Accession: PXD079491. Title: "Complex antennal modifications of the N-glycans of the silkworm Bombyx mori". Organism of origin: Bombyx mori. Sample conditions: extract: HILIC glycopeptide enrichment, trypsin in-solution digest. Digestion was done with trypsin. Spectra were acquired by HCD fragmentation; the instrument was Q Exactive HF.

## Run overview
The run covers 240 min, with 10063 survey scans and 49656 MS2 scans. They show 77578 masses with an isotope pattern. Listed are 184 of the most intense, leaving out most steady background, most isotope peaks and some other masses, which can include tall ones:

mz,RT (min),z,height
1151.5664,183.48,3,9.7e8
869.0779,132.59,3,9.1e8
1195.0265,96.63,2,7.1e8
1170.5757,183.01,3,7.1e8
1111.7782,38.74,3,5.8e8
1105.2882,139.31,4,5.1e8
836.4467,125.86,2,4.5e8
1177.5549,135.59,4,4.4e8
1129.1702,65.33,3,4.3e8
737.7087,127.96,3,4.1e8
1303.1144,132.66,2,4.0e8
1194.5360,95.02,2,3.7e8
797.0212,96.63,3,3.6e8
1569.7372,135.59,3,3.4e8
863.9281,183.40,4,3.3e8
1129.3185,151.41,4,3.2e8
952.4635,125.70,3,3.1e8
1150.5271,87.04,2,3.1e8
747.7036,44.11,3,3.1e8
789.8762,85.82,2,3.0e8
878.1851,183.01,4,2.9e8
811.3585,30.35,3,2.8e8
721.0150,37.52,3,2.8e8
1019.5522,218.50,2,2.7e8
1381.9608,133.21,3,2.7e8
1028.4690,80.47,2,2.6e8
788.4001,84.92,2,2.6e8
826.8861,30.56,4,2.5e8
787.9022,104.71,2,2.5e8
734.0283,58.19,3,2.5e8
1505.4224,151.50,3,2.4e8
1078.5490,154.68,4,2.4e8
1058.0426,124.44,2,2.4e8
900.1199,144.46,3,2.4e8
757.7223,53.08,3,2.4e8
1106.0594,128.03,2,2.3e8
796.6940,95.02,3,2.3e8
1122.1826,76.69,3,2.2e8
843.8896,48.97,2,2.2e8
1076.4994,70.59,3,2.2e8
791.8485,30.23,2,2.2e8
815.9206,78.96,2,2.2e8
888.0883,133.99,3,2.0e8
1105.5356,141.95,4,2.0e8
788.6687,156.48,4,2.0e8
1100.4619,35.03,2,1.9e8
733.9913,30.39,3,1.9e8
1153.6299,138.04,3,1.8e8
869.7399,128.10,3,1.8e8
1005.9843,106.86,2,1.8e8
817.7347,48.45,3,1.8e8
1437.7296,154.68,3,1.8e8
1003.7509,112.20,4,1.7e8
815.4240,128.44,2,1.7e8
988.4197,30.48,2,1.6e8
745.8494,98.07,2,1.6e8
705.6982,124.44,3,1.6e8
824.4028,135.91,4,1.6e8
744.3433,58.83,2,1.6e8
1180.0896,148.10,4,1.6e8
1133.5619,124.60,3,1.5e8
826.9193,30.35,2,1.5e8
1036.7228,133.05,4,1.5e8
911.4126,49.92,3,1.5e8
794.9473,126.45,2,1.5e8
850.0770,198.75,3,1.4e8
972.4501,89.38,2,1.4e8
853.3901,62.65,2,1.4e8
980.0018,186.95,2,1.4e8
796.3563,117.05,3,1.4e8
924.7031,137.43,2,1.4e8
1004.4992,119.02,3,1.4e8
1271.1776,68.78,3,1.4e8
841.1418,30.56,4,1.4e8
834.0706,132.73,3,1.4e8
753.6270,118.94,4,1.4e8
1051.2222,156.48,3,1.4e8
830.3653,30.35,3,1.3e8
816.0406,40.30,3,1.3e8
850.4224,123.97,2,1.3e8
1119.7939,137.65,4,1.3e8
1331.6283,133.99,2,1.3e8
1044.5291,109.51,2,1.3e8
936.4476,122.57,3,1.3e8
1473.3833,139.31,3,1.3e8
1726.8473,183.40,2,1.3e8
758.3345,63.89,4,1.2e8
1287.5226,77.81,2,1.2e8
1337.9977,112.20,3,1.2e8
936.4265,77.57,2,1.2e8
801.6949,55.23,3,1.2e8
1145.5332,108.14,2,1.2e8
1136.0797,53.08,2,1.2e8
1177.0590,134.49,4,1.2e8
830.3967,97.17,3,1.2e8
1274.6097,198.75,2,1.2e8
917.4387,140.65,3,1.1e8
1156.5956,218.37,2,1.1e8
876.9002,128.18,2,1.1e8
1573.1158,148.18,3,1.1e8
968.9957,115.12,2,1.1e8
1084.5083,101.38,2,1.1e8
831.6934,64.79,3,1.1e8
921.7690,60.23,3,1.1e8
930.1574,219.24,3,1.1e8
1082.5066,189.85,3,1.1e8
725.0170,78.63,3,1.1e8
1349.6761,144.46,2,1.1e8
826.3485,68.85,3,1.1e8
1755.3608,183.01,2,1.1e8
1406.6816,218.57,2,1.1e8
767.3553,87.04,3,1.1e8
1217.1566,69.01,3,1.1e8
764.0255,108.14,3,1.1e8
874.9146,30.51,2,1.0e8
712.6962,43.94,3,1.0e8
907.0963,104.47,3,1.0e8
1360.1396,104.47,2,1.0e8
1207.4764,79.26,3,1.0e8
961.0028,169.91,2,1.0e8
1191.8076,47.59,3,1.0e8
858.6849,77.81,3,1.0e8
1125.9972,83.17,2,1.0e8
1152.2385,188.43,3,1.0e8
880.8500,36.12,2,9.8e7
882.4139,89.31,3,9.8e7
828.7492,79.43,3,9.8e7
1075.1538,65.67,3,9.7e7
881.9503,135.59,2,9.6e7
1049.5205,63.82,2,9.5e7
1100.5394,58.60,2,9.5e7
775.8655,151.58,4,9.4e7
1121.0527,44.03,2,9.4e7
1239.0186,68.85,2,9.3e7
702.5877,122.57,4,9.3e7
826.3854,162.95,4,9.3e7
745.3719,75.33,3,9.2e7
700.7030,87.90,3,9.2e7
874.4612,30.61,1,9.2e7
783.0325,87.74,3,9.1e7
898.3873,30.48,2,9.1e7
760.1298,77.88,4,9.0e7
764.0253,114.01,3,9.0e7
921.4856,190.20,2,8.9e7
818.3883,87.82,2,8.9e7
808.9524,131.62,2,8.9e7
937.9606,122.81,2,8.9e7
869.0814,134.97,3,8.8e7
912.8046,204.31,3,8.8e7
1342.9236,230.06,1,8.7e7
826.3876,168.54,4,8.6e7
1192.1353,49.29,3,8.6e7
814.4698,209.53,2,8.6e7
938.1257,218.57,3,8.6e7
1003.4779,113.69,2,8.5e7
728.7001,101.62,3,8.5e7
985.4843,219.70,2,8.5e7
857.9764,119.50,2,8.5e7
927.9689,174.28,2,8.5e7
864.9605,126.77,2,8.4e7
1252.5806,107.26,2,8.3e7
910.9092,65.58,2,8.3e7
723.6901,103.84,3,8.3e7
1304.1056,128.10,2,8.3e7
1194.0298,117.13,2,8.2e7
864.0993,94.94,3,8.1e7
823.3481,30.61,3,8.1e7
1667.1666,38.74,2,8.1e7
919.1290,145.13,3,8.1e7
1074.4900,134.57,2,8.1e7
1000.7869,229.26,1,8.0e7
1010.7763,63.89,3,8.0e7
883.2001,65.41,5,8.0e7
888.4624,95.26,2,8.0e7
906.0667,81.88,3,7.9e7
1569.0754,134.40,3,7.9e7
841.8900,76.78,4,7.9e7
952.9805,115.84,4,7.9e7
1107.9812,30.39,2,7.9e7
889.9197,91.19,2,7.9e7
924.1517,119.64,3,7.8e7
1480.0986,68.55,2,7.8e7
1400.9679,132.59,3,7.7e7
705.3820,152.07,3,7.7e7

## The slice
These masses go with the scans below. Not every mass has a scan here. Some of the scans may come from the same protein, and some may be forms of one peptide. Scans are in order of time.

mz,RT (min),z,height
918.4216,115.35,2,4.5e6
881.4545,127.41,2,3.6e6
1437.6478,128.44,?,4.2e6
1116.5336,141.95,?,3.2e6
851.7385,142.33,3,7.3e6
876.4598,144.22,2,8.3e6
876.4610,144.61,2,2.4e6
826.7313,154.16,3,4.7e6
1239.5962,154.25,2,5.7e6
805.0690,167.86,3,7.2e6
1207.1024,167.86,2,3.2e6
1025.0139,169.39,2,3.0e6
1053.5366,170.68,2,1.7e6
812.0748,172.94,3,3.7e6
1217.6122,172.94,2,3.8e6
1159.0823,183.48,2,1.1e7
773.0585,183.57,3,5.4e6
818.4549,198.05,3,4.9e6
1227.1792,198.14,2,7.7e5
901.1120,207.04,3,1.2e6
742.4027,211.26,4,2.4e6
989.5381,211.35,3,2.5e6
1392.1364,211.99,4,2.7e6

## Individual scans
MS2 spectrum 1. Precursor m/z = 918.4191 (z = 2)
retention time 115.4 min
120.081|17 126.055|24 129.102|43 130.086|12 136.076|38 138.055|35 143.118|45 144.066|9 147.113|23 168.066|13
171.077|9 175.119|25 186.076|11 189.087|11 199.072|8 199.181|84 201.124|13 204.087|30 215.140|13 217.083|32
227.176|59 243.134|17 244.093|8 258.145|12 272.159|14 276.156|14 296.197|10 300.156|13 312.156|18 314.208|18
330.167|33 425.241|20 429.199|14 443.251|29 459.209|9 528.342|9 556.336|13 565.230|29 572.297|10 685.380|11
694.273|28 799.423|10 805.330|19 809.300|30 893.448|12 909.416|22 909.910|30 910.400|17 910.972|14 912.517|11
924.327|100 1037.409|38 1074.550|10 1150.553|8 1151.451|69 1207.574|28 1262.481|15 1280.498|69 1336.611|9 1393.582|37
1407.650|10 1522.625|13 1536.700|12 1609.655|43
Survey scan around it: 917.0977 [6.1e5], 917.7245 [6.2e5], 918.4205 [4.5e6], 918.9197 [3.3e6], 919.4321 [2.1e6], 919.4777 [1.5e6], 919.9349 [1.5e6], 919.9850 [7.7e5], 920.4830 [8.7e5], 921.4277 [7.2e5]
Annotation:
mz,ion
147.11,y1 +K
276.16,y2 +E
565.23,y4 +C[Carbamidomethyl]E
694.27,y5 +E
809.30,y6 +D
924.33,y7 +D
1037.41,y8 +I
1151.45,y9 +N
1280.50,y10 +E
1393.58,y11 +L
1522.63,y12 +E
1609.66,y13 +S
805.33,y13++
227.18,b2 +IL
314.21,b3 +S
443.25,b4 +E
556.34,b5 +L
685.38,b6 +E
799.42,b7 +N
129.10,y1-H2O
130.09,y1-NH3
258.15,y2-H2O
1262.48,y10-H2O
296.20,b3-H2O
425.24,b4-H2O
199.18,a2
528.34,a5
909.42,precursor-H2O++
909.91,precursor-NH3++
189.09,internal SE-CO
199.07,internal SE-H2O
201.12,internal LS
215.14,internal EL-CO
217.08,internal SE
243.13,internal EL
244.09,internal EN
312.16,internal LSE-H2O
330.17,internal LSE
459.21,internal SELE
Match: ILSELENIDDEC[Carbamidomethyl]EEK (very strong)
Protein: Thioredoxin domain-containing protein (A0A8R2DP23)

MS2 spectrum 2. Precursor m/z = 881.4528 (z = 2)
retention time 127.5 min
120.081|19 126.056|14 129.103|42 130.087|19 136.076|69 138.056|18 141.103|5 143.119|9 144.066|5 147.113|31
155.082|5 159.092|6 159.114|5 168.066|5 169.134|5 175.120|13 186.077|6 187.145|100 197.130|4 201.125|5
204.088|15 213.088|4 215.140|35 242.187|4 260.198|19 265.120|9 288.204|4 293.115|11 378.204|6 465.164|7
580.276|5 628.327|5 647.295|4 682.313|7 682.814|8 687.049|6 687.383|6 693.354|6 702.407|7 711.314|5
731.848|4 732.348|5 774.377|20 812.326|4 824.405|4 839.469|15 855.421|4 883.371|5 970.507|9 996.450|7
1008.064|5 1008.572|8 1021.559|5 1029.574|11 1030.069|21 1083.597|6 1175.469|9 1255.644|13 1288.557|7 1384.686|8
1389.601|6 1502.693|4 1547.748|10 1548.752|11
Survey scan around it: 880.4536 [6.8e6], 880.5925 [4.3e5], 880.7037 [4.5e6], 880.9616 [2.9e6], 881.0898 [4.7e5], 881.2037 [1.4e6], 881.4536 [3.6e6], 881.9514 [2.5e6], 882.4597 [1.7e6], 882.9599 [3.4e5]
Annotation:
mz,ion
147.11,y1 +K
260.20,y2 +L
702.41,y6
839.47,y7 +H
970.51,y8 +M
1083.60,y9 +L
1255.64,y11 +GD
628.33,y11++
1384.69,y12 +E
1547.75,y13 +Y
774.38,y13++
215.14,b2 +TI
378.20,b3 +Y
1389.60,b12
1502.69,b13 +I
129.10,y1-H2O
130.09,y1-NH3
242.19,y2-H2O
197.13,b2-H2O
187.15,a2
265.12,internal YE-CO
293.12,internal YE
465.16,internal YEGD
136.08,Imm-Y
1548.75,y13 13C
Match: TIYEGDLMHEEAILK (very strong)
Protein: Thioredoxin domain-containing protein (A0A8R2DP23)

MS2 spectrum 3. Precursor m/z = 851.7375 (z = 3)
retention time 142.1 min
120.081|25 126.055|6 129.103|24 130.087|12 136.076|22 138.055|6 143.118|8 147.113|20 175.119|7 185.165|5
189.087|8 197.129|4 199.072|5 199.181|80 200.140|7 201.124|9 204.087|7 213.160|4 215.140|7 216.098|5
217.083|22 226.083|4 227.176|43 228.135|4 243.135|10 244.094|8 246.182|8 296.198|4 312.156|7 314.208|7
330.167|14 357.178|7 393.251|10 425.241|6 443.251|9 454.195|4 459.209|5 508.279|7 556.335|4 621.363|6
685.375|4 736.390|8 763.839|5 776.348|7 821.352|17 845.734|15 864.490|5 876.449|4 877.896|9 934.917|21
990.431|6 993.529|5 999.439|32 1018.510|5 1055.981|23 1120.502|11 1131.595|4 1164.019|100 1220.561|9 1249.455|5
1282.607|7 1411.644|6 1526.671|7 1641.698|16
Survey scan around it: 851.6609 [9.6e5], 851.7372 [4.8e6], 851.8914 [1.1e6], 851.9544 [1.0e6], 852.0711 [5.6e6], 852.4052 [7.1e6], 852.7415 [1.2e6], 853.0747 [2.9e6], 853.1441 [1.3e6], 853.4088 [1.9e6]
Compared with scan 1, this peptide measures about 717.37 Da heavier. Shared peaks include scan 1's b2, b3, b4, b5, b6 and y1. Shifted by that mass: scan 1's y2 to 993.53 (y8 here), y4 to 1282.61 (y10 here), y5 to 1411.64 (y11 here), y6 to 1526.67 (y12 here), y7 to 1641.70 (y13 here).
Annotation:
mz,ion
147.11,y1 +K
246.18,y2 +V
393.25,y3 +F
197.13,y3++
508.28,y4 +D
621.36,y5 +I
736.39,y6 +D
864.49,y7 +K
993.53,y8 +E
1282.61,y10 +C[Carbamidomethyl]E
1411.64,y11 +E
1526.67,y12 +D
763.84,y12++
1641.70,y13 +D
821.35,y13++
877.90,y14++ +I
934.92,y15++ +N
999.44,y16++ +E
1055.98,y17++ +L
1120.50,y18++ +E
1164.02,y19++ +S
776.35,y19+++
1220.56,y20++ +L
227.18,b2 +IL
314.21,b3 +S
443.25,b4 +E
556.34,b5 +L
685.38,b6 +E
129.10,y1-H2O
130.09,y1-NH3
990.43,y16-H2O++
296.20,b3-H2O
425.24,b4-H2O
199.18,a2
845.73,precursor-H2O+++
189.09,internal SE-CO
199.07,internal SE-H2O
200.14,internal NI-CO
201.12,internal LS
215.14,internal EL-CO
216.10,internal EN-CO
217.08,internal SE
226.08,internal EN-H2O
228.14,internal NI
243.14,internal EL
244.09,internal EN
312.16,internal LSE-H2O
330.17,internal LSE
357.18,internal LEN
459.21,internal SELE
120.08,Imm-F
Match: ILSELENIDDEC[Carbamidomethyl]EEKDIDFVK (very strong)
Protein: Thioredoxin domain-containing protein (A0A8R2DP23)

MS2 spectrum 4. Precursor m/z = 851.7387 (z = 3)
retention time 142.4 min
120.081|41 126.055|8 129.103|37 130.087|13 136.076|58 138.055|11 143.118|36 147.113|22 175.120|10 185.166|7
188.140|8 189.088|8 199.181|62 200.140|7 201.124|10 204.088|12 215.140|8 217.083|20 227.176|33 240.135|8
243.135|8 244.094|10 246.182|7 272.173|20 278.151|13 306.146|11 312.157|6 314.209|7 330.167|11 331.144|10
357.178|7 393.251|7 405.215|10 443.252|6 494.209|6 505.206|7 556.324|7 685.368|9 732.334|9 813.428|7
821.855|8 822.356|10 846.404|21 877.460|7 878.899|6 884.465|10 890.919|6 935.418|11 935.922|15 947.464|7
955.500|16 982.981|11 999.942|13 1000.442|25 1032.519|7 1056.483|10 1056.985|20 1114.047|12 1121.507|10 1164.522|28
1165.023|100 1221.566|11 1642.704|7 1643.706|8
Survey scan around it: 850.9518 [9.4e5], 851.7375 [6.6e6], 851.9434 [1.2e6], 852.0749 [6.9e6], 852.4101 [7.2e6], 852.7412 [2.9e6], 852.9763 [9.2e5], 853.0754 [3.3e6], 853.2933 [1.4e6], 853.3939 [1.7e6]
Same precursor as scan 3 and at about the same time. Recurring here: that scan's b2, b3, b4, y1, y2 and y3.
Annotation:
mz,ion
147.11,y1 +K
246.18,y2 +V
393.25,y3 +F
227.18,b2 +IL
314.21,b3 +S
443.25,b4 +E
129.10,y1-H2O
130.09,y1-NH3
199.18,a2
312.16,internal LSE-H2O
330.17,internal LSE
357.18,internal LEN
120.08,Imm-F
Match: ILSELENIDDEC[Carbamidomethyl]EEKDIDFVK (strong)
Protein: Thioredoxin domain-containing protein (A0A8R2DP23)

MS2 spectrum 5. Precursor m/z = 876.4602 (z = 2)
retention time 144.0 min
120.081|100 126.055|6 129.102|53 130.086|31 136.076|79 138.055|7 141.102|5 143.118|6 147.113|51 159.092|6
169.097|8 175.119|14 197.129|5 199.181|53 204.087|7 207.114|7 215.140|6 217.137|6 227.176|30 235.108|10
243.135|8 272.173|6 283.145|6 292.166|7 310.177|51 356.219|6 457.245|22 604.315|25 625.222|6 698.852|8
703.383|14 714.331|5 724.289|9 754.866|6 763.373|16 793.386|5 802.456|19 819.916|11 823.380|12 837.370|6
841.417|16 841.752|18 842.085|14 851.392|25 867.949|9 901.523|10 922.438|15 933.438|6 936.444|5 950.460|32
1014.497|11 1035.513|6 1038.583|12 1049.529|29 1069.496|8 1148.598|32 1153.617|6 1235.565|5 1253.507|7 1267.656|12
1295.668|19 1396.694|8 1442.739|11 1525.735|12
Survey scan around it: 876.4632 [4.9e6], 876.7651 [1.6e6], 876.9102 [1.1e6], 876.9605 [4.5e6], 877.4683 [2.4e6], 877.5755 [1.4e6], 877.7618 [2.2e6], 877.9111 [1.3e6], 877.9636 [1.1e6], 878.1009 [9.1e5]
Annotation:
mz,ion
147.11,y1 +K
310.18,y2 +Y
457.25,y3 +F
604.32,y4 +F
703.38,y5 +V
802.46,y6 +V
901.52,y7 +V
1038.58,y8 +H
1153.62,y9 +D
1267.66,y10 +N
1396.69,y11 +E
698.85,y11++
1525.74,y12 +E
763.37,y12++
819.92,y13++ +L
227.18,b2 +IL
356.22,b3 +E
714.33,b6 +END
851.39,b7 +H
950.46,b8 +V
1049.53,b9 +V
1148.60,b10 +V
1295.67,b11 +F
1442.74,b12 +F
129.10,y1-H2O
130.09,y1-NH3
292.17,y2-H2O
754.87,y12-NH3++
933.44,b8-NH3
199.18,a2
867.95,precursor-NH3++
215.14,internal LE-CO
243.14,internal LE
120.08,Imm-F
136.08,Imm-Y
Match: ILEENDHVVVFFYK (very strong)
Protein: Thioredoxin domain-containing protein (A0A8R2DP23)

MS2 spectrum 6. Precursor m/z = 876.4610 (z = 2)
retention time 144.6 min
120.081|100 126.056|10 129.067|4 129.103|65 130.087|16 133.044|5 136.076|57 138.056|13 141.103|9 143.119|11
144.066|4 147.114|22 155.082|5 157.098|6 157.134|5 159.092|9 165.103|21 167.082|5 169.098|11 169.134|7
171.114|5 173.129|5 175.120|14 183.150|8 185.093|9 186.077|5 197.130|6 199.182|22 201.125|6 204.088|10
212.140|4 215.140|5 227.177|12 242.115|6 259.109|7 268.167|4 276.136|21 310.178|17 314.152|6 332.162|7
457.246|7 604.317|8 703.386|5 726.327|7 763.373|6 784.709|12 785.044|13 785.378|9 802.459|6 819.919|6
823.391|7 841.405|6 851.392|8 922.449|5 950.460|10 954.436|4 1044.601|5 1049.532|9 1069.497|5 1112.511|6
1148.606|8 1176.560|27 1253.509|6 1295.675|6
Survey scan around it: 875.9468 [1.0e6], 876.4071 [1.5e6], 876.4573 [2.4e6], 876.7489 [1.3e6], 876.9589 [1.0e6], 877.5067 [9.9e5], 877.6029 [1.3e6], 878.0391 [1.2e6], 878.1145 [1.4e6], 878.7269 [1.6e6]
The same precursor as scan 5. Shared peaks include scan 5's y1, y2, y3, y4, y5, y6, y12++ and y13++.
Annotation:
mz,ion
147.11,y1 +K
310.18,y2 +Y
457.25,y3 +F
604.32,y4 +F
703.39,y5 +V
802.46,y6 +V
763.37,y12++
819.92,y13++ +L
227.18,b2 +IL
851.39,b7
950.46,b8 +V
1049.53,b9 +V
1148.61,b10 +V
1295.68,b11 +F
129.10,y1-H2O
130.09,y1-NH3
199.18,a2
120.08,Imm-F
136.08,Imm-Y
Match: ILEENDHVVVFFYK (very strong)
Protein: Thioredoxin domain-containing protein (A0A8R2DP23)

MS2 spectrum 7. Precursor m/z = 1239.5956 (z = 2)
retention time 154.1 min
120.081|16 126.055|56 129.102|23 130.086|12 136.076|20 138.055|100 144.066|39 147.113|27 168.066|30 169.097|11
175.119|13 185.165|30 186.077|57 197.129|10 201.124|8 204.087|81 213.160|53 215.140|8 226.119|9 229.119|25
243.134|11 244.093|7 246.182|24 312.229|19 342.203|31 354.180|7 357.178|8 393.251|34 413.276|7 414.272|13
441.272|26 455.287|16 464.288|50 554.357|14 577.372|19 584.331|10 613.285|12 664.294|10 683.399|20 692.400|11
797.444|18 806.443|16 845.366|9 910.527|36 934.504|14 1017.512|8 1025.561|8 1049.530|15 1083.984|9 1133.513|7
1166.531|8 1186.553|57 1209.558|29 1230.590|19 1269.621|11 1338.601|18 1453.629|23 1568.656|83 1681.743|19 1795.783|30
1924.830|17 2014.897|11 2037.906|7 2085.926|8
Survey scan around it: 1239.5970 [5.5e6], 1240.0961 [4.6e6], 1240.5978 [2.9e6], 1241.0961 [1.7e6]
Annotation:
mz,ion
147.11,y1 +K
246.18,y2 +V
393.25,y3 +F
464.29,y4 +A
577.37,y5 +I
692.40,y6 +D
806.44,y7 +N
934.50,y8 +Q
1049.53,y9 +D
1209.56,y10 +C[Carbamidomethyl]
1338.60,y11 +E
1453.63,y12 +D
1568.66,y13 +D
1681.74,y14 +I
1795.78,y15 +N
1924.83,y16 +E
2037.91,y17 +L
1083.98,y18++ +E
1133.51,y19++ +V
213.16,b2 +VL
312.23,b3 +V
441.27,b4 +E
554.36,b5 +L
683.40,b6 +E
797.44,b7 +N
910.53,b8 +I
1025.56,b9 +D
1269.62,b11 +DE
2014.90,b17
2085.93,b18 +A
129.10,y1-H2O
130.09,y1-NH3
185.17,a2
413.28,a4
1230.59,precursor-H2O++
201.12,internal VE-CO
215.14,internal EL-CO
229.12,internal VE
243.13,internal EL
244.09,internal EN
342.20,internal LVE
357.18,internal LEN
455.29,internal LVEL
120.08,Imm-F
Match: VLVELENIDDEC[Carbamidomethyl]DQNDIAFVK (very strong)
Protein: Thioredoxin domain-containing protein (A0A8R2DP23)

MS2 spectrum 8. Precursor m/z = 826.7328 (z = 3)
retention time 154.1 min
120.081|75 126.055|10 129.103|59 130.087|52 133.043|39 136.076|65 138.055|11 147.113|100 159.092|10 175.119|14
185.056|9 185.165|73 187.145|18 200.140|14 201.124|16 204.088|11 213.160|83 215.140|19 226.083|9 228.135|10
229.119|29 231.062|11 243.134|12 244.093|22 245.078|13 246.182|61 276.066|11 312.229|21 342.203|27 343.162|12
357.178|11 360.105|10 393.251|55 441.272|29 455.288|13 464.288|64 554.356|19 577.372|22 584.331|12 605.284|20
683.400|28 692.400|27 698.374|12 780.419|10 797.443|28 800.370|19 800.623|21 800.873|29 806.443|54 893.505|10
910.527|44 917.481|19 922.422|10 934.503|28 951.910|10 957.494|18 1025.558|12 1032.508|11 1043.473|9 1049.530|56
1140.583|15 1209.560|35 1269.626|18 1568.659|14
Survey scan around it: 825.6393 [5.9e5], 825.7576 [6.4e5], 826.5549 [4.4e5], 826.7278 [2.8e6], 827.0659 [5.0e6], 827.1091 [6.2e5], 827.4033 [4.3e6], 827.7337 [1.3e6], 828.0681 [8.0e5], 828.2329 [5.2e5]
The same neutral mass as scan 7, in a different charge state and at about the same time. The peaks in common include scan 7's y4, y5, y6, y7, y8, y9, y10 and y13.
Annotation:
mz,ion
147.11,y1 +K
246.18,y2 +V
393.25,y3 +F
464.29,y4 +A
577.37,y5 +I
692.40,y6 +D
806.44,y7 +N
934.50,y8 +Q
1049.53,y9 +D
1209.56,y10 +C[Carbamidomethyl]
605.28,y10++
1568.66,y13 +DDE
213.16,b2 +VL
312.23,b3 +V
441.27,b4 +E
554.36,b5 +L
683.40,b6 +E
797.44,b7 +N
910.53,b8 +I
1025.56,b9 +D
1140.58,b10 +D
1269.63,b11 +E
129.10,y1-H2O
130.09,y1-NH3
917.48,y8-NH3
1032.51,y9-NH3
780.42,b7-NH3
893.51,b8-NH3
185.17,a2
200.14,internal NI-CO
201.12,internal VE-CO
215.14,internal EL-CO
226.08,internal EN-H2O
228.14,internal NI
229.12,internal VE
231.06,internal DD
243.13,internal EL
244.09,internal EN
245.08,internal DE
276.07,internal C[Carbamidomethyl]D
342.20,internal LVE
343.16,internal NID
357.18,internal LEN
360.11,internal DDE
455.29,internal LVEL
120.08,Imm-F
133.04,Imm-C(cam)
Match: VLVELENIDDEC[Carbamidomethyl]DQNDIAFVK (very strong)
Protein: Thioredoxin domain-containing protein (A0A8R2DP23)

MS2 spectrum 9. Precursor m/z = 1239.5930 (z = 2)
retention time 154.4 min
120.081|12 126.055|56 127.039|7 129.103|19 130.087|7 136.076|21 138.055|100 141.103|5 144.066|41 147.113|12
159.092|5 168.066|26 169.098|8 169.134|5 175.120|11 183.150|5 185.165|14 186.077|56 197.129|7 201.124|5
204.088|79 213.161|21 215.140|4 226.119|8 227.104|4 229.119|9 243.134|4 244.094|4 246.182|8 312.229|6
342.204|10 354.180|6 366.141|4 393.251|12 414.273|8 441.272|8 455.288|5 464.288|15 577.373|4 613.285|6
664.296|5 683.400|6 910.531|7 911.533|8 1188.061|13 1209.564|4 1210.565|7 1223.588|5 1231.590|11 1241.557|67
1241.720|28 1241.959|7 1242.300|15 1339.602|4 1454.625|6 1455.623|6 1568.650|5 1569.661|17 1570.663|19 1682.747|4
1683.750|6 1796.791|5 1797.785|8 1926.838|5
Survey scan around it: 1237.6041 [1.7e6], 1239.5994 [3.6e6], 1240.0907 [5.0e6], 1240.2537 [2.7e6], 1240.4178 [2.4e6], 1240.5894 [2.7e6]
The same neutral mass as scan 8, in a different charge state and at about the same time. Shared peaks include that scan's b8, y1, y2, y3, y4, y5, y10 and y13.
Annotation:
mz,ion
147.11,y1 +K
246.18,y2 +V
393.25,y3 +F
464.29,y4 +A
577.37,y5 +I
1209.56,y10
1568.65,y13 +DDE
213.16,b2 +VL
312.23,b3 +V
441.27,b4 +E
683.40,b6 +LE
910.53,b8 +NI
129.10,y1-H2O
130.09,y1-NH3
185.17,a2
120.08,Imm-F
Match: VLVELENIDDEC[Carbamidomethyl]DQNDIAFVK (very strong)
Protein: Thioredoxin domain-containing protein (A0A8R2DP23)

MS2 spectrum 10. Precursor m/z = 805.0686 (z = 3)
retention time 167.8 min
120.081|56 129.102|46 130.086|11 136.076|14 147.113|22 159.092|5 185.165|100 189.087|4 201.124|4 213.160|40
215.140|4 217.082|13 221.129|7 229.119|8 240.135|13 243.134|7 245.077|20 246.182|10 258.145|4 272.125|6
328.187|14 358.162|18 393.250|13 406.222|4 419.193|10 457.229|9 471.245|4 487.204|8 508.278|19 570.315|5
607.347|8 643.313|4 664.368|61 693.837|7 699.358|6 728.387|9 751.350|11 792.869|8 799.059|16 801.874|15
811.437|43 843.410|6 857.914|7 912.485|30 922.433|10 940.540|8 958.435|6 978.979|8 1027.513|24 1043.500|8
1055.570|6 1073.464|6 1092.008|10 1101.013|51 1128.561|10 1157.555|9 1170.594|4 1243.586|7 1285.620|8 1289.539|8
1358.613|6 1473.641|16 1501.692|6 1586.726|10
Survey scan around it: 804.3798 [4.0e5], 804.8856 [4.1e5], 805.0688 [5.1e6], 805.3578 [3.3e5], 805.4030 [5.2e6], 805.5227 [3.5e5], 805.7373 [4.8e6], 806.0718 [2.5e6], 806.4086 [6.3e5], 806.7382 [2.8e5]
Annotation:
mz,ion
147.11,y1 +K
246.18,y2 +V
393.25,y3 +F
508.28,y4 +D
607.35,y5 +V
664.37,y6 +G
811.44,y7 +F
406.22,y7++
912.49,y8 +T
1027.51,y9 +D
1128.56,y10 +T
1243.59,y11 +D
1358.61,y12 +D
1473.64,y13 +D
1586.73,y14 +I
857.91,y15++ +K
922.43,y16++ +E
978.98,y17++ +L
1043.50,y18++ +E
1101.01,y19++ +D
1157.56,y20++ +L
213.16,b2 +VL
328.19,b3 +D
457.23,b4 +E
570.32,b5 +L
699.36,b6 +E
940.54,b8 +KI
1055.57,b9 +D
1170.59,b10 +D
1285.62,b11 +D
643.31,b11++
693.84,b12++ +T
1501.69,b13 +D
751.35,b13++
801.87,b14++ +T
129.10,y1-H2O
130.09,y1-NH3
1092.01,y19-H2O++
792.87,b14-H2O++
185.17,a2
799.06,precursor-H2O+++
189.09,internal DT-CO
201.12,internal LD-CO
215.14,internal EL-CO
217.08,internal DT
229.12,internal LD
240.14,internal EK-H2O
243.13,internal EL
245.08,internal DE
258.15,internal EK
272.13,internal GVD
358.16,internal LDE
419.19,internal FGVD
471.25,internal LDEL
487.20,internal DELE
120.08,Imm-F
Match: VLDELEKIDDDTDTFGVDFVK (very strong)
Protein: Thioredoxin domain-containing protein (A0A8R2DP23)

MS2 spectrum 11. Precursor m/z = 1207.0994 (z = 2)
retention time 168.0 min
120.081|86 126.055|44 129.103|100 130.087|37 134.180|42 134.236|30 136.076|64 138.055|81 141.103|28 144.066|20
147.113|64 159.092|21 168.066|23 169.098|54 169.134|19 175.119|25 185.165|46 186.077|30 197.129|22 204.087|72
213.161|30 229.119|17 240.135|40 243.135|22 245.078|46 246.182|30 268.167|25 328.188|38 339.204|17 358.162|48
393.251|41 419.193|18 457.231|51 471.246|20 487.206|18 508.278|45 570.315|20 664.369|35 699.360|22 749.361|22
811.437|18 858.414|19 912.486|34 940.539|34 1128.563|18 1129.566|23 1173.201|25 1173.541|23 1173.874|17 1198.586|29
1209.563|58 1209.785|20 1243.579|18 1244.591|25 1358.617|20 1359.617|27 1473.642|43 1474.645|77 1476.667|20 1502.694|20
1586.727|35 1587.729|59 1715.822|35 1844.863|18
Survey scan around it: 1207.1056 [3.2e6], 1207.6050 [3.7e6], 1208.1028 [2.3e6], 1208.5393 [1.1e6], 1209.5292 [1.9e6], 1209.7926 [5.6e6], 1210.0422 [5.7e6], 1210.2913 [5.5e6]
Same neutral mass as scan 10, in a different charge state and at about the same time. Shared peaks include scan 10's y6, y7, y8, y10, y11, y12, y13 and y14.
Annotation:
mz,ion
147.11,y1 +K
246.18,y2 +V
393.25,y3 +F
508.28,y4 +D
664.37,y6 +GV
811.44,y7 +F
912.49,y8 +T
1128.56,y10 +TD
1243.58,y11 +D
1358.62,y12 +D
1473.64,y13 +D
1586.73,y14 +I
213.16,b2 +VL
328.19,b3 +D
457.23,b4 +E
570.32,b5 +L
699.36,b6 +E
940.54,b8 +KI
129.10,y1-H2O
130.09,y1-NH3
185.17,a2
1198.59,precursor-NH3++
358.16,internal LDE
419.19,internal FGVD
471.25,internal LDEL
487.21,internal DELE
120.08,Imm-F
1129.57,y10 13C
1244.59,y11 13C
1359.62,y12 13C
1587.73,y14 13C
Match: VLDELEKIDDDTDTFGVDFVK (very strong)
Protein: Thioredoxin domain-containing protein (A0A8R2DP23)

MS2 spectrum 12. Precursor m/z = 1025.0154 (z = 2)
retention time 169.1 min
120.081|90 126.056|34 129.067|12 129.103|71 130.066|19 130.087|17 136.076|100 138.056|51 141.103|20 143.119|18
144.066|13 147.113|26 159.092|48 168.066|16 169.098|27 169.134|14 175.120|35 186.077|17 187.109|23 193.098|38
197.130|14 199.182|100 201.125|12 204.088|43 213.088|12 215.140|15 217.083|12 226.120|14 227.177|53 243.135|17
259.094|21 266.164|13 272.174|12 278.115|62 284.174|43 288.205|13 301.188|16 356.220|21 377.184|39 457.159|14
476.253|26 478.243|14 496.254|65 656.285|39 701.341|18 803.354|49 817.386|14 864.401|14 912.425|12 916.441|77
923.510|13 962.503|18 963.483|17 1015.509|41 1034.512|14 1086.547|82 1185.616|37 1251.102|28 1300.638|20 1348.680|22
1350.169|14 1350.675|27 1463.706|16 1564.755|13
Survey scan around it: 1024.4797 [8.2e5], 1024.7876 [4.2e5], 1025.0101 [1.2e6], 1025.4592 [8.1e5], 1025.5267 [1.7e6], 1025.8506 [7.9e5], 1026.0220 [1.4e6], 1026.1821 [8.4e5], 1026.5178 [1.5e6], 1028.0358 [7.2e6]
Annotation:
mz,ion
147.11,y1 +K
284.17,y2 +H
496.25,y4 +PD
656.29,y5 +C[Carbamidomethyl]
803.35,y6 +F
916.44,y7 +L
1015.51,y8 +V
1086.55,y9 +A
1185.62,y10 +V
1348.68,y11 +Y
1463.71,y12 +D
1564.76,y13 +T
227.18,b2 +II
356.22,b3 +E
701.34,b6 +ETD
864.40,b7 +Y
1034.51,b9 +VA
129.10,y1-H2O
130.09,y1-NH3
266.16,y2-H2O
478.24,y4-H2O
199.18,a2
213.09,internal PD
215.14,internal IE-CO
217.08,internal TD
243.14,internal IE
259.09,internal EE
120.08,Imm-F
136.08,Imm-Y
Match: IIEETDYVAVLFC[Carbamidomethyl]PDHK (very strong)
Protein: Thioredoxin domain-containing protein (A0A8R2DP23)

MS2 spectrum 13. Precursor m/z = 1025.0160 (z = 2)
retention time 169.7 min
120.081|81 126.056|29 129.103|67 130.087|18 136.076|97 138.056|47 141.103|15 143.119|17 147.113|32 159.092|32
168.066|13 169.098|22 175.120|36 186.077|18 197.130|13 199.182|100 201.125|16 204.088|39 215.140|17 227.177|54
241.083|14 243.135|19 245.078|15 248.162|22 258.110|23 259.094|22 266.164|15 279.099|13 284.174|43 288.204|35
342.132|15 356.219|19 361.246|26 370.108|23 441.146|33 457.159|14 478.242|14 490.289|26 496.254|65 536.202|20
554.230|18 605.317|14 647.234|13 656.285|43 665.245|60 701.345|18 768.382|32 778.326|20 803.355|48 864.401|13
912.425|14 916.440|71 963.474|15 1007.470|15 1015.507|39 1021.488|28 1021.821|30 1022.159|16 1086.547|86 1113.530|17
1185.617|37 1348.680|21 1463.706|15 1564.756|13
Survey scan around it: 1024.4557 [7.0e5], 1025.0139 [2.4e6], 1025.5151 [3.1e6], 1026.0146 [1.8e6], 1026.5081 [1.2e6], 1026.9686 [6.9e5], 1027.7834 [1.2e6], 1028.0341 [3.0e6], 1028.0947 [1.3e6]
The same precursor as scan 12. Shared peaks include scan 12's y6, y7, y8, y9, y10, y11, y12 and y13.
Annotation:
mz,ion
147.11,y1 +K
284.17,y2 +H
496.25,y4 +PD
656.29,y5 +C[Carbamidomethyl]
803.36,y6 +F
916.44,y7 +L
1015.51,y8 +V
1086.55,y9 +A
1185.62,y10 +V
1348.68,y11 +Y
1463.71,y12 +D
1564.76,y13 +T
227.18,b2 +II
356.22,b3 +E
701.35,b6 +ETD
864.40,b7 +Y
963.47,b8 +V
129.10,y1-H2O
130.09,y1-NH3
266.16,y2-H2O
478.24,y4-H2O
199.18,a2
215.14,internal IE-CO
241.08,internal EE-H2O
243.14,internal IE
259.09,internal EE
279.10,internal DY
120.08,Imm-F
136.08,Imm-Y
Match: IIEETDYVAVLFC[Carbamidomethyl]PDHK (very strong)
Protein: Thioredoxin domain-containing protein (A0A8R2DP23)

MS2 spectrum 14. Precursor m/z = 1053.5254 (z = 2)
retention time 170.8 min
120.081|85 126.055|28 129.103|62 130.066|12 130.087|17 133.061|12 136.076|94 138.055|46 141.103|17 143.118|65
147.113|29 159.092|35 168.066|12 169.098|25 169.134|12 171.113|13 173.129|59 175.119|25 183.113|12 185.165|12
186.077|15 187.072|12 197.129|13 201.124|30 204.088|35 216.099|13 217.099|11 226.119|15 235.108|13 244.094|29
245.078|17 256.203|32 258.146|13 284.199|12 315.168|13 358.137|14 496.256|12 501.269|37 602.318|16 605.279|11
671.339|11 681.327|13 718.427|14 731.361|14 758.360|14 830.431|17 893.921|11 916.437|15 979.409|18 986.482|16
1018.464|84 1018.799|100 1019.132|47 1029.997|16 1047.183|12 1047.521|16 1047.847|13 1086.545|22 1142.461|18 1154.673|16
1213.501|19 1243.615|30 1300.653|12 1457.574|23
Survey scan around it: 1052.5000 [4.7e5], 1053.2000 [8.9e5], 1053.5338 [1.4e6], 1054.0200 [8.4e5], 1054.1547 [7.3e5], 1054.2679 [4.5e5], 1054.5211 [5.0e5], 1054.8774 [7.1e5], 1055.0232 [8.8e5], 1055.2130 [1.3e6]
Annotation:
mz,ion
147.11,y1 +K
496.26,y4 +PDH
916.44,y7 +LFC[Carbamidomethyl]
1086.55,y9 +AV
171.11,b1 +[Carbamidomethyl]-I
284.20,b2 +I
758.36,b6
129.10,y1-H2O
130.09,y1-NH3
143.12,a1
256.20,a2
120.08,Imm-F
136.08,Imm-Y
Match: [Carbamidomethyl]-IIEETDYVAVLFC[Carbamidomethyl]PDHK (weak)
Protein: Thioredoxin domain-containing protein (A0A8R2DP23), if the peptide is right

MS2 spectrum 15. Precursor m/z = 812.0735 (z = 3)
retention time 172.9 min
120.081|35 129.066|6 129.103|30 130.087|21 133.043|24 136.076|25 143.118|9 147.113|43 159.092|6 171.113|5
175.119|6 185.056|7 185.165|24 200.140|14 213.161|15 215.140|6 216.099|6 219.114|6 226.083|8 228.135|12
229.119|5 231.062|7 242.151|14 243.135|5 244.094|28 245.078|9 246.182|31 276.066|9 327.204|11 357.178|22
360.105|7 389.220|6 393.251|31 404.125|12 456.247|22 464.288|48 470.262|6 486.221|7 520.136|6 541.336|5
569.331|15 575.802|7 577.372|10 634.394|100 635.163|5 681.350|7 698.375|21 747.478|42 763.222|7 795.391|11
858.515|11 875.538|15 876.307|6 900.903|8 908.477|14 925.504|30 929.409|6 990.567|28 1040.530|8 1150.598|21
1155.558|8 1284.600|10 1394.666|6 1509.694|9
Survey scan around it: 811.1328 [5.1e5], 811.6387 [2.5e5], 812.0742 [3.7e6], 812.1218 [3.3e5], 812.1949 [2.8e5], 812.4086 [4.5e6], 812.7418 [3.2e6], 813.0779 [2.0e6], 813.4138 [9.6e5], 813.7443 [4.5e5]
Annotation:
mz,ion
147.11,y1 +K
246.18,y2 +V
393.25,y3 +F
464.29,y4 +A
577.37,y5 +I
634.39,y6 +G
747.48,y7 +L
875.54,y8 +Q
990.57,y9 +D
1150.60,y10 +C[Carbamidomethyl]
575.80,y10++
1394.67,y12 +DE
1509.69,y13 +D
213.16,b2 +VL
327.20,b3 +N
456.25,b4 +E
569.33,b5 +L
698.38,b6 +E
925.50,b8 +NI
1040.53,b9 +D
1155.56,b10 +D
1284.60,b11 +E
129.10,y1-H2O
130.09,y1-NH3
858.52,y8-NH3
681.35,b6-NH3
795.39,b7-NH3
908.48,b8-NH3
185.17,a2
541.34,a5
143.12,internal LG-CO
171.11,internal LG
200.14,internal LN-CO
215.14,internal EL-CO
216.10,internal NE-CO
219.11,internal AF
226.08,internal NE-H2O
228.14,internal LN
229.12,internal ID
231.06,internal DD
242.15,internal QL
243.14,internal EL
244.09,internal NE
245.08,internal DE
276.07,internal C[Carbamidomethyl]D
357.18,internal LNE
360.11,internal DDE
389.22,internal GIAF
404.13,internal C[Carbamidomethyl]DQ
470.26,internal LNEL
486.22,internal NELE
520.14,internal DDEC[Carbamidomethyl]
120.08,Imm-F
133.04,Imm-C(cam)
Match: VLNELENIDDEC[Carbamidomethyl]DQLGIAFVK (very strong)
Protein: Thioredoxin domain-containing protein (A0A8R2DP23)

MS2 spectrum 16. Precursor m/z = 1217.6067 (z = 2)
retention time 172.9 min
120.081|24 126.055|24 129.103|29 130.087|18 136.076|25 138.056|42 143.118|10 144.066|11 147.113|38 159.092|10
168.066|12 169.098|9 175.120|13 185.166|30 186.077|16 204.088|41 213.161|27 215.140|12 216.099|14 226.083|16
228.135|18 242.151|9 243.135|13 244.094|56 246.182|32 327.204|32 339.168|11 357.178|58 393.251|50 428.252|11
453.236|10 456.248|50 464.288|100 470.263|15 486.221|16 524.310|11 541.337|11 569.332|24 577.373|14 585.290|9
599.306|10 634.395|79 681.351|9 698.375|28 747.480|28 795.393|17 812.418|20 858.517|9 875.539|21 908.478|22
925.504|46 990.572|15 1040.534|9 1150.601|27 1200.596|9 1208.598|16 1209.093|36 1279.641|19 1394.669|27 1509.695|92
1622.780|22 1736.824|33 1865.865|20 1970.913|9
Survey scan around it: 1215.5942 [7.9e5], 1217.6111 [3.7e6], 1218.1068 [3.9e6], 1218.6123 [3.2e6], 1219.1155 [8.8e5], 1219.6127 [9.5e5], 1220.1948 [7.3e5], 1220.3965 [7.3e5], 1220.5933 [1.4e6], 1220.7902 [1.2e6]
The same neutral mass as scan 15, in a different charge state and at about the same time. The peaks in common include that scan's y5, y6, y7, y8, y9, y10, y12 and y13.
Annotation:
mz,ion
147.11,y1 +K
246.18,y2 +V
393.25,y3 +F
464.29,y4 +A
577.37,y5 +I
634.40,y6 +G
747.48,y7 +L
875.54,y8 +Q
990.57,y9 +D
1150.60,y10 +C[Carbamidomethyl]
1279.64,y11 +E
1394.67,y12 +D
1509.70,y13 +D
1622.78,y14 +I
1736.82,y15 +N
1865.87,y16 +E
213.16,b2 +VL
327.20,b3 +N
456.25,b4 +E
569.33,b5 +L
698.38,b6 +E
812.42,b7 +N
925.50,b8 +I
1040.53,b9 +D
1970.91,b17
129.10,y1-H2O
130.09,y1-NH3
858.52,y8-NH3
681.35,b6-NH3
795.39,b7-NH3
908.48,b8-NH3
185.17,a2
428.25,a4
541.34,a5
1208.60,precursor-H2O++
1209.09,precursor-NH3++
215.14,internal EL-CO
216.10,internal NE-CO
226.08,internal NE-H2O
228.14,internal LN
242.15,internal QL
243.14,internal EL
244.09,internal NE
339.17,internal LNE-H2O
357.18,internal LNE
470.26,internal LNEL
486.22,internal NELE
120.08,Imm-F
Match: VLNELENIDDEC[Carbamidomethyl]DQLGIAFVK (very strong)
Protein: Thioredoxin domain-containing protein (A0A8R2DP23)

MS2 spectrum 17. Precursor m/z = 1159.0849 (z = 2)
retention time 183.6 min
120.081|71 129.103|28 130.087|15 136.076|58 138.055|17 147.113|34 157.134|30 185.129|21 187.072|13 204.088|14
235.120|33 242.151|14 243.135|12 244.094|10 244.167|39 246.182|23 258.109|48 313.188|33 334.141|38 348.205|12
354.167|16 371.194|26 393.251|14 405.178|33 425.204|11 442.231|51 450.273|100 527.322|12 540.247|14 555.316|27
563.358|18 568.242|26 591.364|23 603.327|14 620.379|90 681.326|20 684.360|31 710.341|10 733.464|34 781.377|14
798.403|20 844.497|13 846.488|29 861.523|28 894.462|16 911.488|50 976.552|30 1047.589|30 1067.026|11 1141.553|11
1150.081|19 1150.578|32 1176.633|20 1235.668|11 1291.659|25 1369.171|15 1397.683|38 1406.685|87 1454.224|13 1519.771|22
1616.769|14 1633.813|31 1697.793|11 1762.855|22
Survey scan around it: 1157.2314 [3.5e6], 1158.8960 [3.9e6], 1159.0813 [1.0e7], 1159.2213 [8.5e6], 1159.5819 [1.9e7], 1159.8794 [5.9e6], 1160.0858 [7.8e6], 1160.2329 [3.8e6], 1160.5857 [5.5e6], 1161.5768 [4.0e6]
Annotation:
mz,ion
147.11,y1 +K
246.18,y2 +V
393.25,y3 +F
450.27,y4 +G
563.36,y5 +I
620.38,y6 +G
733.46,y7 +L
861.52,y8 +Q
976.55,y9 +D
1047.59,y10 +A
1176.63,y11 +E
1291.66,y12 +D
1406.69,y13 +D
1519.77,y14 +I
1633.81,y15 +N
1762.86,y16 +E
1067.03,y19++ +QEL
185.13,b2 +AL
313.19,b3 +Q
442.23,b4 +E
555.32,b5 +L
684.36,b6 +E
798.40,b7 +N
911.49,b8 +I
1697.79,b15
129.10,y1-H2O
130.09,y1-NH3
844.50,y8-NH3
425.20,b4-NH3
781.38,b7-NH3
894.46,b8-NH3
157.13,a2
527.32,a5
1150.08,precursor-H2O++
1150.58,precursor-NH3++
187.07,internal AD
242.15,internal LQ
243.14,internal EL
244.09,internal EN
258.11,internal QE
371.19,internal LQE
120.08,Imm-F
Match: ALQELENIDDEADQLGIGFVK (very strong)
Protein: Thioredoxin domain-containing protein (A0A8R2DP23)

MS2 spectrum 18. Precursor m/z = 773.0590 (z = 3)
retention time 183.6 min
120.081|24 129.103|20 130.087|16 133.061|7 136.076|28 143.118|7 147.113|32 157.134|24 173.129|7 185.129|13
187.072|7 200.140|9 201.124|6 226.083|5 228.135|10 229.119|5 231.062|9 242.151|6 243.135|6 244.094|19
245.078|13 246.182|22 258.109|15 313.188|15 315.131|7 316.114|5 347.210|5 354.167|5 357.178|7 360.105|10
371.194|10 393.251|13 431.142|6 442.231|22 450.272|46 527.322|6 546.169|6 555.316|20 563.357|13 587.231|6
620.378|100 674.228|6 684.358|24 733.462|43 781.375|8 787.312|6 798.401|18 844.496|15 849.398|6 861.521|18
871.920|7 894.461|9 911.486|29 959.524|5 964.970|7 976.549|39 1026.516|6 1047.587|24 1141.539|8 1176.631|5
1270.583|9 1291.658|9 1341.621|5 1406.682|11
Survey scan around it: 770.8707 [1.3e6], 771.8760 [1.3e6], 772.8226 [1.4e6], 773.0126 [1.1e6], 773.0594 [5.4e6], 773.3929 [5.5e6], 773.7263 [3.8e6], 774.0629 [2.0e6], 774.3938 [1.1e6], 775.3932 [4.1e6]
Same neutral mass as scan 17, in a different charge state and at about the same time. Recurring here: scan 17's y6, y7, y8, y9, y10, y11, y12 and y13.
Annotation:
mz,ion
147.11,y1 +K
246.18,y2 +V
393.25,y3 +F
450.27,y4 +G
563.36,y5 +I
620.38,y6 +G
733.46,y7 +L
861.52,y8 +Q
976.55,y9 +D
1047.59,y10 +A
1176.63,y11 +E
1291.66,y12 +D
1406.68,y13 +D
185.13,b2 +AL
313.19,b3 +Q
442.23,b4 +E
555.32,b5 +L
684.36,b6 +E
798.40,b7 +N
911.49,b8 +I
1026.52,b9 +D
1141.54,b10 +D
1270.58,b11 +E
1341.62,b12 +A
129.10,y1-H2O
130.09,y1-NH3
844.50,y8-NH3
959.52,y9-NH3
781.38,b7-NH3
894.46,b8-NH3
157.13,a2
527.32,a5
187.07,internal AD
200.14,internal NI-CO
201.12,internal ID-CO
226.08,internal EN-H2O
228.14,internal NI
229.12,internal ID
231.06,internal DD
242.15,internal LQ
243.14,internal EL
244.09,internal EN
245.08,internal DE
258.11,internal QE
315.13,internal ADQ
316.11,internal DEA
357.18,internal LEN
360.11,internal DDE
371.19,internal LQE
431.14,internal DDEA
120.08,Imm-F
Match: ALQELENIDDEADQLGIGFVK (very strong)
Protein: Thioredoxin domain-containing protein (A0A8R2DP23)

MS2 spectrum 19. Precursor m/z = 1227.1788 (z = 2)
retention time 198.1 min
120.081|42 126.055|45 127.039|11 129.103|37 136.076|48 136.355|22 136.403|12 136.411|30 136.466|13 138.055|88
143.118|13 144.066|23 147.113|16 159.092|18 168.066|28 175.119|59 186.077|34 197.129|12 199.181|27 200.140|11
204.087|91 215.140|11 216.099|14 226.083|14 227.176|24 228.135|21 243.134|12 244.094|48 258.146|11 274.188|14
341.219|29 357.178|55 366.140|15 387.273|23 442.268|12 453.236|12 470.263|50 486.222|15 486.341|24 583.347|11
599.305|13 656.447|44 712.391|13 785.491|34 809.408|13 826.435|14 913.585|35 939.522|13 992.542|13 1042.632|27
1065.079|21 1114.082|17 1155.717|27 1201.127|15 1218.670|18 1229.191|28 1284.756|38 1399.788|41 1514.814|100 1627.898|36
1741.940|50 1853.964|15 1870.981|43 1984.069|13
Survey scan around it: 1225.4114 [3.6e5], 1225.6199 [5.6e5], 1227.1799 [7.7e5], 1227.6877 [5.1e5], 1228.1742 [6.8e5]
Annotation:
mz,ion
175.12,y1 +R
274.19,y2 +V
387.27,y3 +I
486.34,y4 +V
656.45,y6 +GI
785.49,y7 +E
913.59,y8 +K
1042.63,y9 +E
1155.72,y10 +L
1284.76,y11 +E
1399.79,y12 +D
1514.81,y13 +D
1627.90,y14 +I
1741.94,y15 +N
1870.98,y16 +E
1984.07,y17 +L
992.54,y17++
1114.08,y19++ +NE
227.18,b2 +IL
341.22,b3 +N
470.26,b4 +E
583.35,b5 +L
712.39,b6 +E
826.44,b7 +N
939.52,b8 +I
1853.96,y16-NH3
453.24,b4-NH3
809.41,b7-NH3
199.18,a2
442.27,a4
200.14,internal LN-CO
215.14,internal EL-CO
216.10,internal NE-CO
226.08,internal NE-H2O
228.14,internal LN
243.13,internal EL
244.09,internal NE
258.15,internal EK
357.18,internal LNE
486.22,internal NELE
Match: ILNELENIDDELEKEGIVIVR (very strong)
Protein: Thioredoxin domain-containing protein (A0A8R2DP23)

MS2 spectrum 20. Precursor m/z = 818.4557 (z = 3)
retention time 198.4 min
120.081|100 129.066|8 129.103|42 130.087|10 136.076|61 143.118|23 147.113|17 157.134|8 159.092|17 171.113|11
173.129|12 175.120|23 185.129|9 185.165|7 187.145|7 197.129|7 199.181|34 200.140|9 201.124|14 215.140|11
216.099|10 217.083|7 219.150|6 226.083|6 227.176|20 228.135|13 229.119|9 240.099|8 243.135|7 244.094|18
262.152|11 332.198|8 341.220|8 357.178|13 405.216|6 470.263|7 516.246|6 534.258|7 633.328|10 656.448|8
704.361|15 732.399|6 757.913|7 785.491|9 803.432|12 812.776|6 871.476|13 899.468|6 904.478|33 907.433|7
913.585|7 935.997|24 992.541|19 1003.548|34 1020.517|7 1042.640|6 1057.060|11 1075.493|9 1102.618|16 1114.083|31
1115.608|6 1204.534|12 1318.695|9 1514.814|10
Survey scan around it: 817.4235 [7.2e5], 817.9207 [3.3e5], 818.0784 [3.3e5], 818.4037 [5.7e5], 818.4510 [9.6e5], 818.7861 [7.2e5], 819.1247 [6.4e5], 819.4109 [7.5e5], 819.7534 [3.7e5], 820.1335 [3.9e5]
Same neutral mass as scan 19, at another charge and at about the same time. Recurring here: scan 19's y1, y6, y7, y8, y9, y13, y17++ and y19++.
Annotation:
mz,ion
175.12,y1 +R
656.45,y6
785.49,y7 +E
913.59,y8 +K
1042.64,y9 +E
1514.81,y13
757.91,y13++
871.48,y15++ +NI
936.00,y16++ +E
992.54,y17++ +L
1057.06,y18++ +E
1114.08,y19++ +N
227.18,b2 +IL
341.22,b3 +N
470.26,b4 +E
199.18,a2
812.78,precursor-NH3+++
357.18,internal LNE
Match: ILNELENIDDELEKEGIVIVR (very strong)
Protein: Thioredoxin domain-containing protein (A0A8R2DP23)

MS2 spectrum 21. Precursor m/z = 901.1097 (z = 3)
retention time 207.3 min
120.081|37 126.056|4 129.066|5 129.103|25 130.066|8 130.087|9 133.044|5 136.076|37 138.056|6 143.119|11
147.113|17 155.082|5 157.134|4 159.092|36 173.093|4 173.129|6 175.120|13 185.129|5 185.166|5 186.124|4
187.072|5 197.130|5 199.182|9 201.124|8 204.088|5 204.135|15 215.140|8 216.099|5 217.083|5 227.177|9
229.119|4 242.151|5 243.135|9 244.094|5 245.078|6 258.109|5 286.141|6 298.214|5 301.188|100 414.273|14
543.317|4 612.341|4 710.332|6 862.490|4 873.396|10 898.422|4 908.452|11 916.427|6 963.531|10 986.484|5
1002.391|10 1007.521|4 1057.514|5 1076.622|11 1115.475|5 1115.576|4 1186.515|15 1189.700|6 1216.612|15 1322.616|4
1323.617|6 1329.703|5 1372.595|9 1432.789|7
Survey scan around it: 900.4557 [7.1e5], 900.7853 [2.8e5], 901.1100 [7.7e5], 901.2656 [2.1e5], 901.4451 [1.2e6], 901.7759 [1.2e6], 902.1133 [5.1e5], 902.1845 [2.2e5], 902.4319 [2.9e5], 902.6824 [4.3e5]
Annotation:
mz,ion
147.11,y1 +K
204.14,y2 +G
301.19,y3 +P
414.27,y4 +I
543.32,y5 +E
1216.61,y11
1329.70,y12 +L
286.14,b3 +GDI
1002.39,b9
1115.48,b10 +L
1186.52,b11 +A
1372.60,b12 +W
129.10,y1-H2O
130.09,y1-NH3
186.12,y2-H2O
155.08,internal PG
157.13,internal LA-CO
185.13,internal LA
197.13,internal LT-H2O
201.12,internal DI-CO
215.14,internal LT
216.10,internal NT
217.08,internal TD
229.12,internal DI
243.14,internal IE
244.09,internal EN
245.08,internal ED
159.09,Imm-W
Match: GDIEDEDEVLAWLTDENTLEIPGK (very strong)
Protein: Thioredoxin domain-containing protein (A0A8R2DP23)

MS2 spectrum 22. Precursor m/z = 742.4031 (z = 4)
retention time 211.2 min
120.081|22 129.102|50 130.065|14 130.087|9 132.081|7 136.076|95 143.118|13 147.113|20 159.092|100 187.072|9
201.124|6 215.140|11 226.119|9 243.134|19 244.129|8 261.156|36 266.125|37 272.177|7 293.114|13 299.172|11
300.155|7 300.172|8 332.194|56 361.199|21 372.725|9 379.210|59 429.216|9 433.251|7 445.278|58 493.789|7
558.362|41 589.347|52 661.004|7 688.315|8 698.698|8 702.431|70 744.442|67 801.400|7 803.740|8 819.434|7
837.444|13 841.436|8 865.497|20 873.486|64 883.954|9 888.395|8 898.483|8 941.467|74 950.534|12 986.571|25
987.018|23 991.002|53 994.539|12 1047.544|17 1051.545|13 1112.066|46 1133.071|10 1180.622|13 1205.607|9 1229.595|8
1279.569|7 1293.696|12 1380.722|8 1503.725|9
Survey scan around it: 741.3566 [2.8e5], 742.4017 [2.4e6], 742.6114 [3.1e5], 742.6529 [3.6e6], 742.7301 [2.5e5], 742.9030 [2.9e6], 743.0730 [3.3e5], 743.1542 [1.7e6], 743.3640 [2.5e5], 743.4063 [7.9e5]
Annotation:
mz,ion
147.11,y1 +K
261.16,y2 +N
332.19,y3 +A
445.28,y4 +I
558.36,y5 +L
744.44,y6 +W
372.73,y6++
873.49,y7 +E
986.57,y8 +L
493.79,y8++
837.44,y14++
987.02,y17++ +GEL
1133.07,y19++ +YE
266.13,b2 +HQ
379.21,b3 +I
589.35,b5 +PI
702.43,b6 +I
865.50,b7 +Y
433.25,b7++
994.54,b8 +E
1293.70,b11 +GEL
1380.72,b12 +S
819.43,b14++ +KE
883.95,b15++ +E
941.47,b16++ +D
991.00,b17++ +V
661.00,b17+++
1047.54,b18++ +L
698.70,b18+++
1112.07,b19++ +E
803.74,b20+++ +W
841.44,b21+++ +L
129.10,y1-H2O
130.09,y1-NH3
244.13,y2-NH3
361.20,b3-H2O
187.07,internal EG
201.12,internal LS
215.14,internal EL-CO
243.13,internal EL
272.18,internal WL-CO
293.11,internal YE
299.17,internal IAN
300.16,internal GEL
300.17,internal WL
429.22,internal LEW
136.08,Imm-Y
159.09,Imm-W
Match: HQIPIIYEGELSKEEDVLEWLIANK (very strong)
Protein: Thioredoxin domain-containing protein (A0A8R2DP23)

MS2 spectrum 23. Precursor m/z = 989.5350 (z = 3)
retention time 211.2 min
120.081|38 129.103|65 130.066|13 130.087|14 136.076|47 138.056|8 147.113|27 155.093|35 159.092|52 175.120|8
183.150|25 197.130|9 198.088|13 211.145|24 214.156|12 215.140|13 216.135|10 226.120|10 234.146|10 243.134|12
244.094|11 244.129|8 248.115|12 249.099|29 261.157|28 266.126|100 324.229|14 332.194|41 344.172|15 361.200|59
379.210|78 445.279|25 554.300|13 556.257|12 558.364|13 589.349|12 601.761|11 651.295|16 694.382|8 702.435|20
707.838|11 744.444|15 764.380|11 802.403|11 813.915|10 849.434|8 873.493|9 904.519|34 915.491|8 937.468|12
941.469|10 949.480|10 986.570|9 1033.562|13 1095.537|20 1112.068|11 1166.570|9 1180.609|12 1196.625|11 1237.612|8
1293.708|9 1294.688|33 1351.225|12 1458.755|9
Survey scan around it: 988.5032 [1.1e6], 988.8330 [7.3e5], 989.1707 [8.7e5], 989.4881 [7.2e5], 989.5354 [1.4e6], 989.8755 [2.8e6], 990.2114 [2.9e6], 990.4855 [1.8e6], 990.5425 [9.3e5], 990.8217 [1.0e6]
The same neutral mass as scan 22, at another charge and at about the same time. Recurring here: scan 22's y1, y2, y3, y4, y5, y6, y7 and y8.
Annotation:
mz,ion
147.11,y1 +K
261.16,y2 +N
332.19,y3 +A
445.28,y4 +I
558.36,y5 +L
744.44,y6 +W
873.49,y7 +E
986.57,y8 +L
1458.76,y12
1294.69,y22++
1351.23,y23++ +I
266.13,b2 +HQ
379.21,b3 +I
589.35,b5 +PI
702.44,b6 +I
1180.61,b10
941.47,b16++
1112.07,b19++ +VLE
129.10,y1-H2O
130.09,y1-NH3
244.13,y2-NH3
248.12,b2-H2O
249.10,b2-NH3
361.20,b3-H2O
183.15,internal IP-CO
211.15,internal IP
215.14,internal EL-CO
216.14,internal SK
243.13,internal EL
324.23,internal IPI
136.08,Imm-Y
159.09,Imm-W
Match: HQIPIIYEGELSKEEDVLEWLIANK (very strong)
Protein: Thioredoxin domain-containing protein (A0A8R2DP23)

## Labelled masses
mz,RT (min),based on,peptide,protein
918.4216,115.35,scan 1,ILSELENIDDEC[Carbamidomethyl]EEK,Thioredoxin domain-containing protein (A0A8R2DP23)
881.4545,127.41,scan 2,TIYEGDLMHEEAILK,Thioredoxin domain-containing protein (A0A8R2DP23)
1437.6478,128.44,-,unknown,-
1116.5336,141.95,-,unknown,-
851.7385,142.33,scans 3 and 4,ILSELENIDDEC[Carbamidomethyl]EEKDIDFVK,Thioredoxin domain-containing protein (A0A8R2DP23)
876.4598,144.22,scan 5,ILEENDHVVVFFYK,Thioredoxin domain-containing protein (A0A8R2DP23)
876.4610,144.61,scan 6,ILEENDHVVVFFYK,Thioredoxin domain-containing protein (A0A8R2DP23)
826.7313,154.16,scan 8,VLVELENIDDEC[Carbamidomethyl]DQNDIAFVK,Thioredoxin domain-containing protein (A0A8R2DP23)
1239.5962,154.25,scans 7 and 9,VLVELENIDDEC[Carbamidomethyl]DQNDIAFVK,Thioredoxin domain-containing protein (A0A8R2DP23)
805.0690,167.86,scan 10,VLDELEKIDDDTDTFGVDFVK,Thioredoxin domain-containing protein (A0A8R2DP23)
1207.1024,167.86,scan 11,VLDELEKIDDDTDTFGVDFVK,Thioredoxin domain-containing protein (A0A8R2DP23)
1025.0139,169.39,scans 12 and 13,IIEETDYVAVLFC[Carbamidomethyl]PDHK,Thioredoxin domain-containing protein (A0A8R2DP23)
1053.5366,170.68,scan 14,[Carbamidomethyl]-IIEETDYVAVLFC[Carbamidomethyl]PDHK (only a guess),"Thioredoxin domain-containing protein (A0A8R2DP23), if the peptide is right"
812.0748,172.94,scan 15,VLNELENIDDEC[Carbamidomethyl]DQLGIAFVK,Thioredoxin domain-containing protein (A0A8R2DP23)
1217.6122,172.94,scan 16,VLNELENIDDEC[Carbamidomethyl]DQLGIAFVK,Thioredoxin domain-containing protein (A0A8R2DP23)
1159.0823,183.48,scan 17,ALQELENIDDEADQLGIGFVK,Thioredoxin domain-containing protein (A0A8R2DP23)
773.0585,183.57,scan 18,ALQELENIDDEADQLGIGFVK,Thioredoxin domain-containing protein (A0A8R2DP23)
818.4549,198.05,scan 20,ILNELENIDDELEKEGIVIVR,Thioredoxin domain-containing protein (A0A8R2DP23)
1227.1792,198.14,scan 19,ILNELENIDDELEKEGIVIVR,Thioredoxin domain-containing protein (A0A8R2DP23)
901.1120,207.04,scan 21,GDIEDEDEVLAWLTDENTLEIPGK,Thioredoxin domain-containing protein (A0A8R2DP23)
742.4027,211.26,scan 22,HQIPIIYEGELSKEEDVLEWLIANK,Thioredoxin domain-containing protein (A0A8R2DP23)
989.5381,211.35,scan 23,HQIPIIYEGELSKEEDVLEWLIANK,Thioredoxin domain-containing protein (A0A8R2DP23)
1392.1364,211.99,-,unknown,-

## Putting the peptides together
- Scans 1, 2, 3, 4, 5, 6, 7, 8, 9, 10, 11, 12, 13, 15, 16, 17, 18, 19, 20, 21, 22 and 23: 12 peptides of Thioredoxin domain-containing protein (A0A8R2DP23). These scans cover residues 70-90, 156-172, 189-209, 232-256, 403-423, 508-528, 613-633, 771-794, 806-819, 828-848 and 875-889 of its 1723 residues. Scan 14 may belong here too.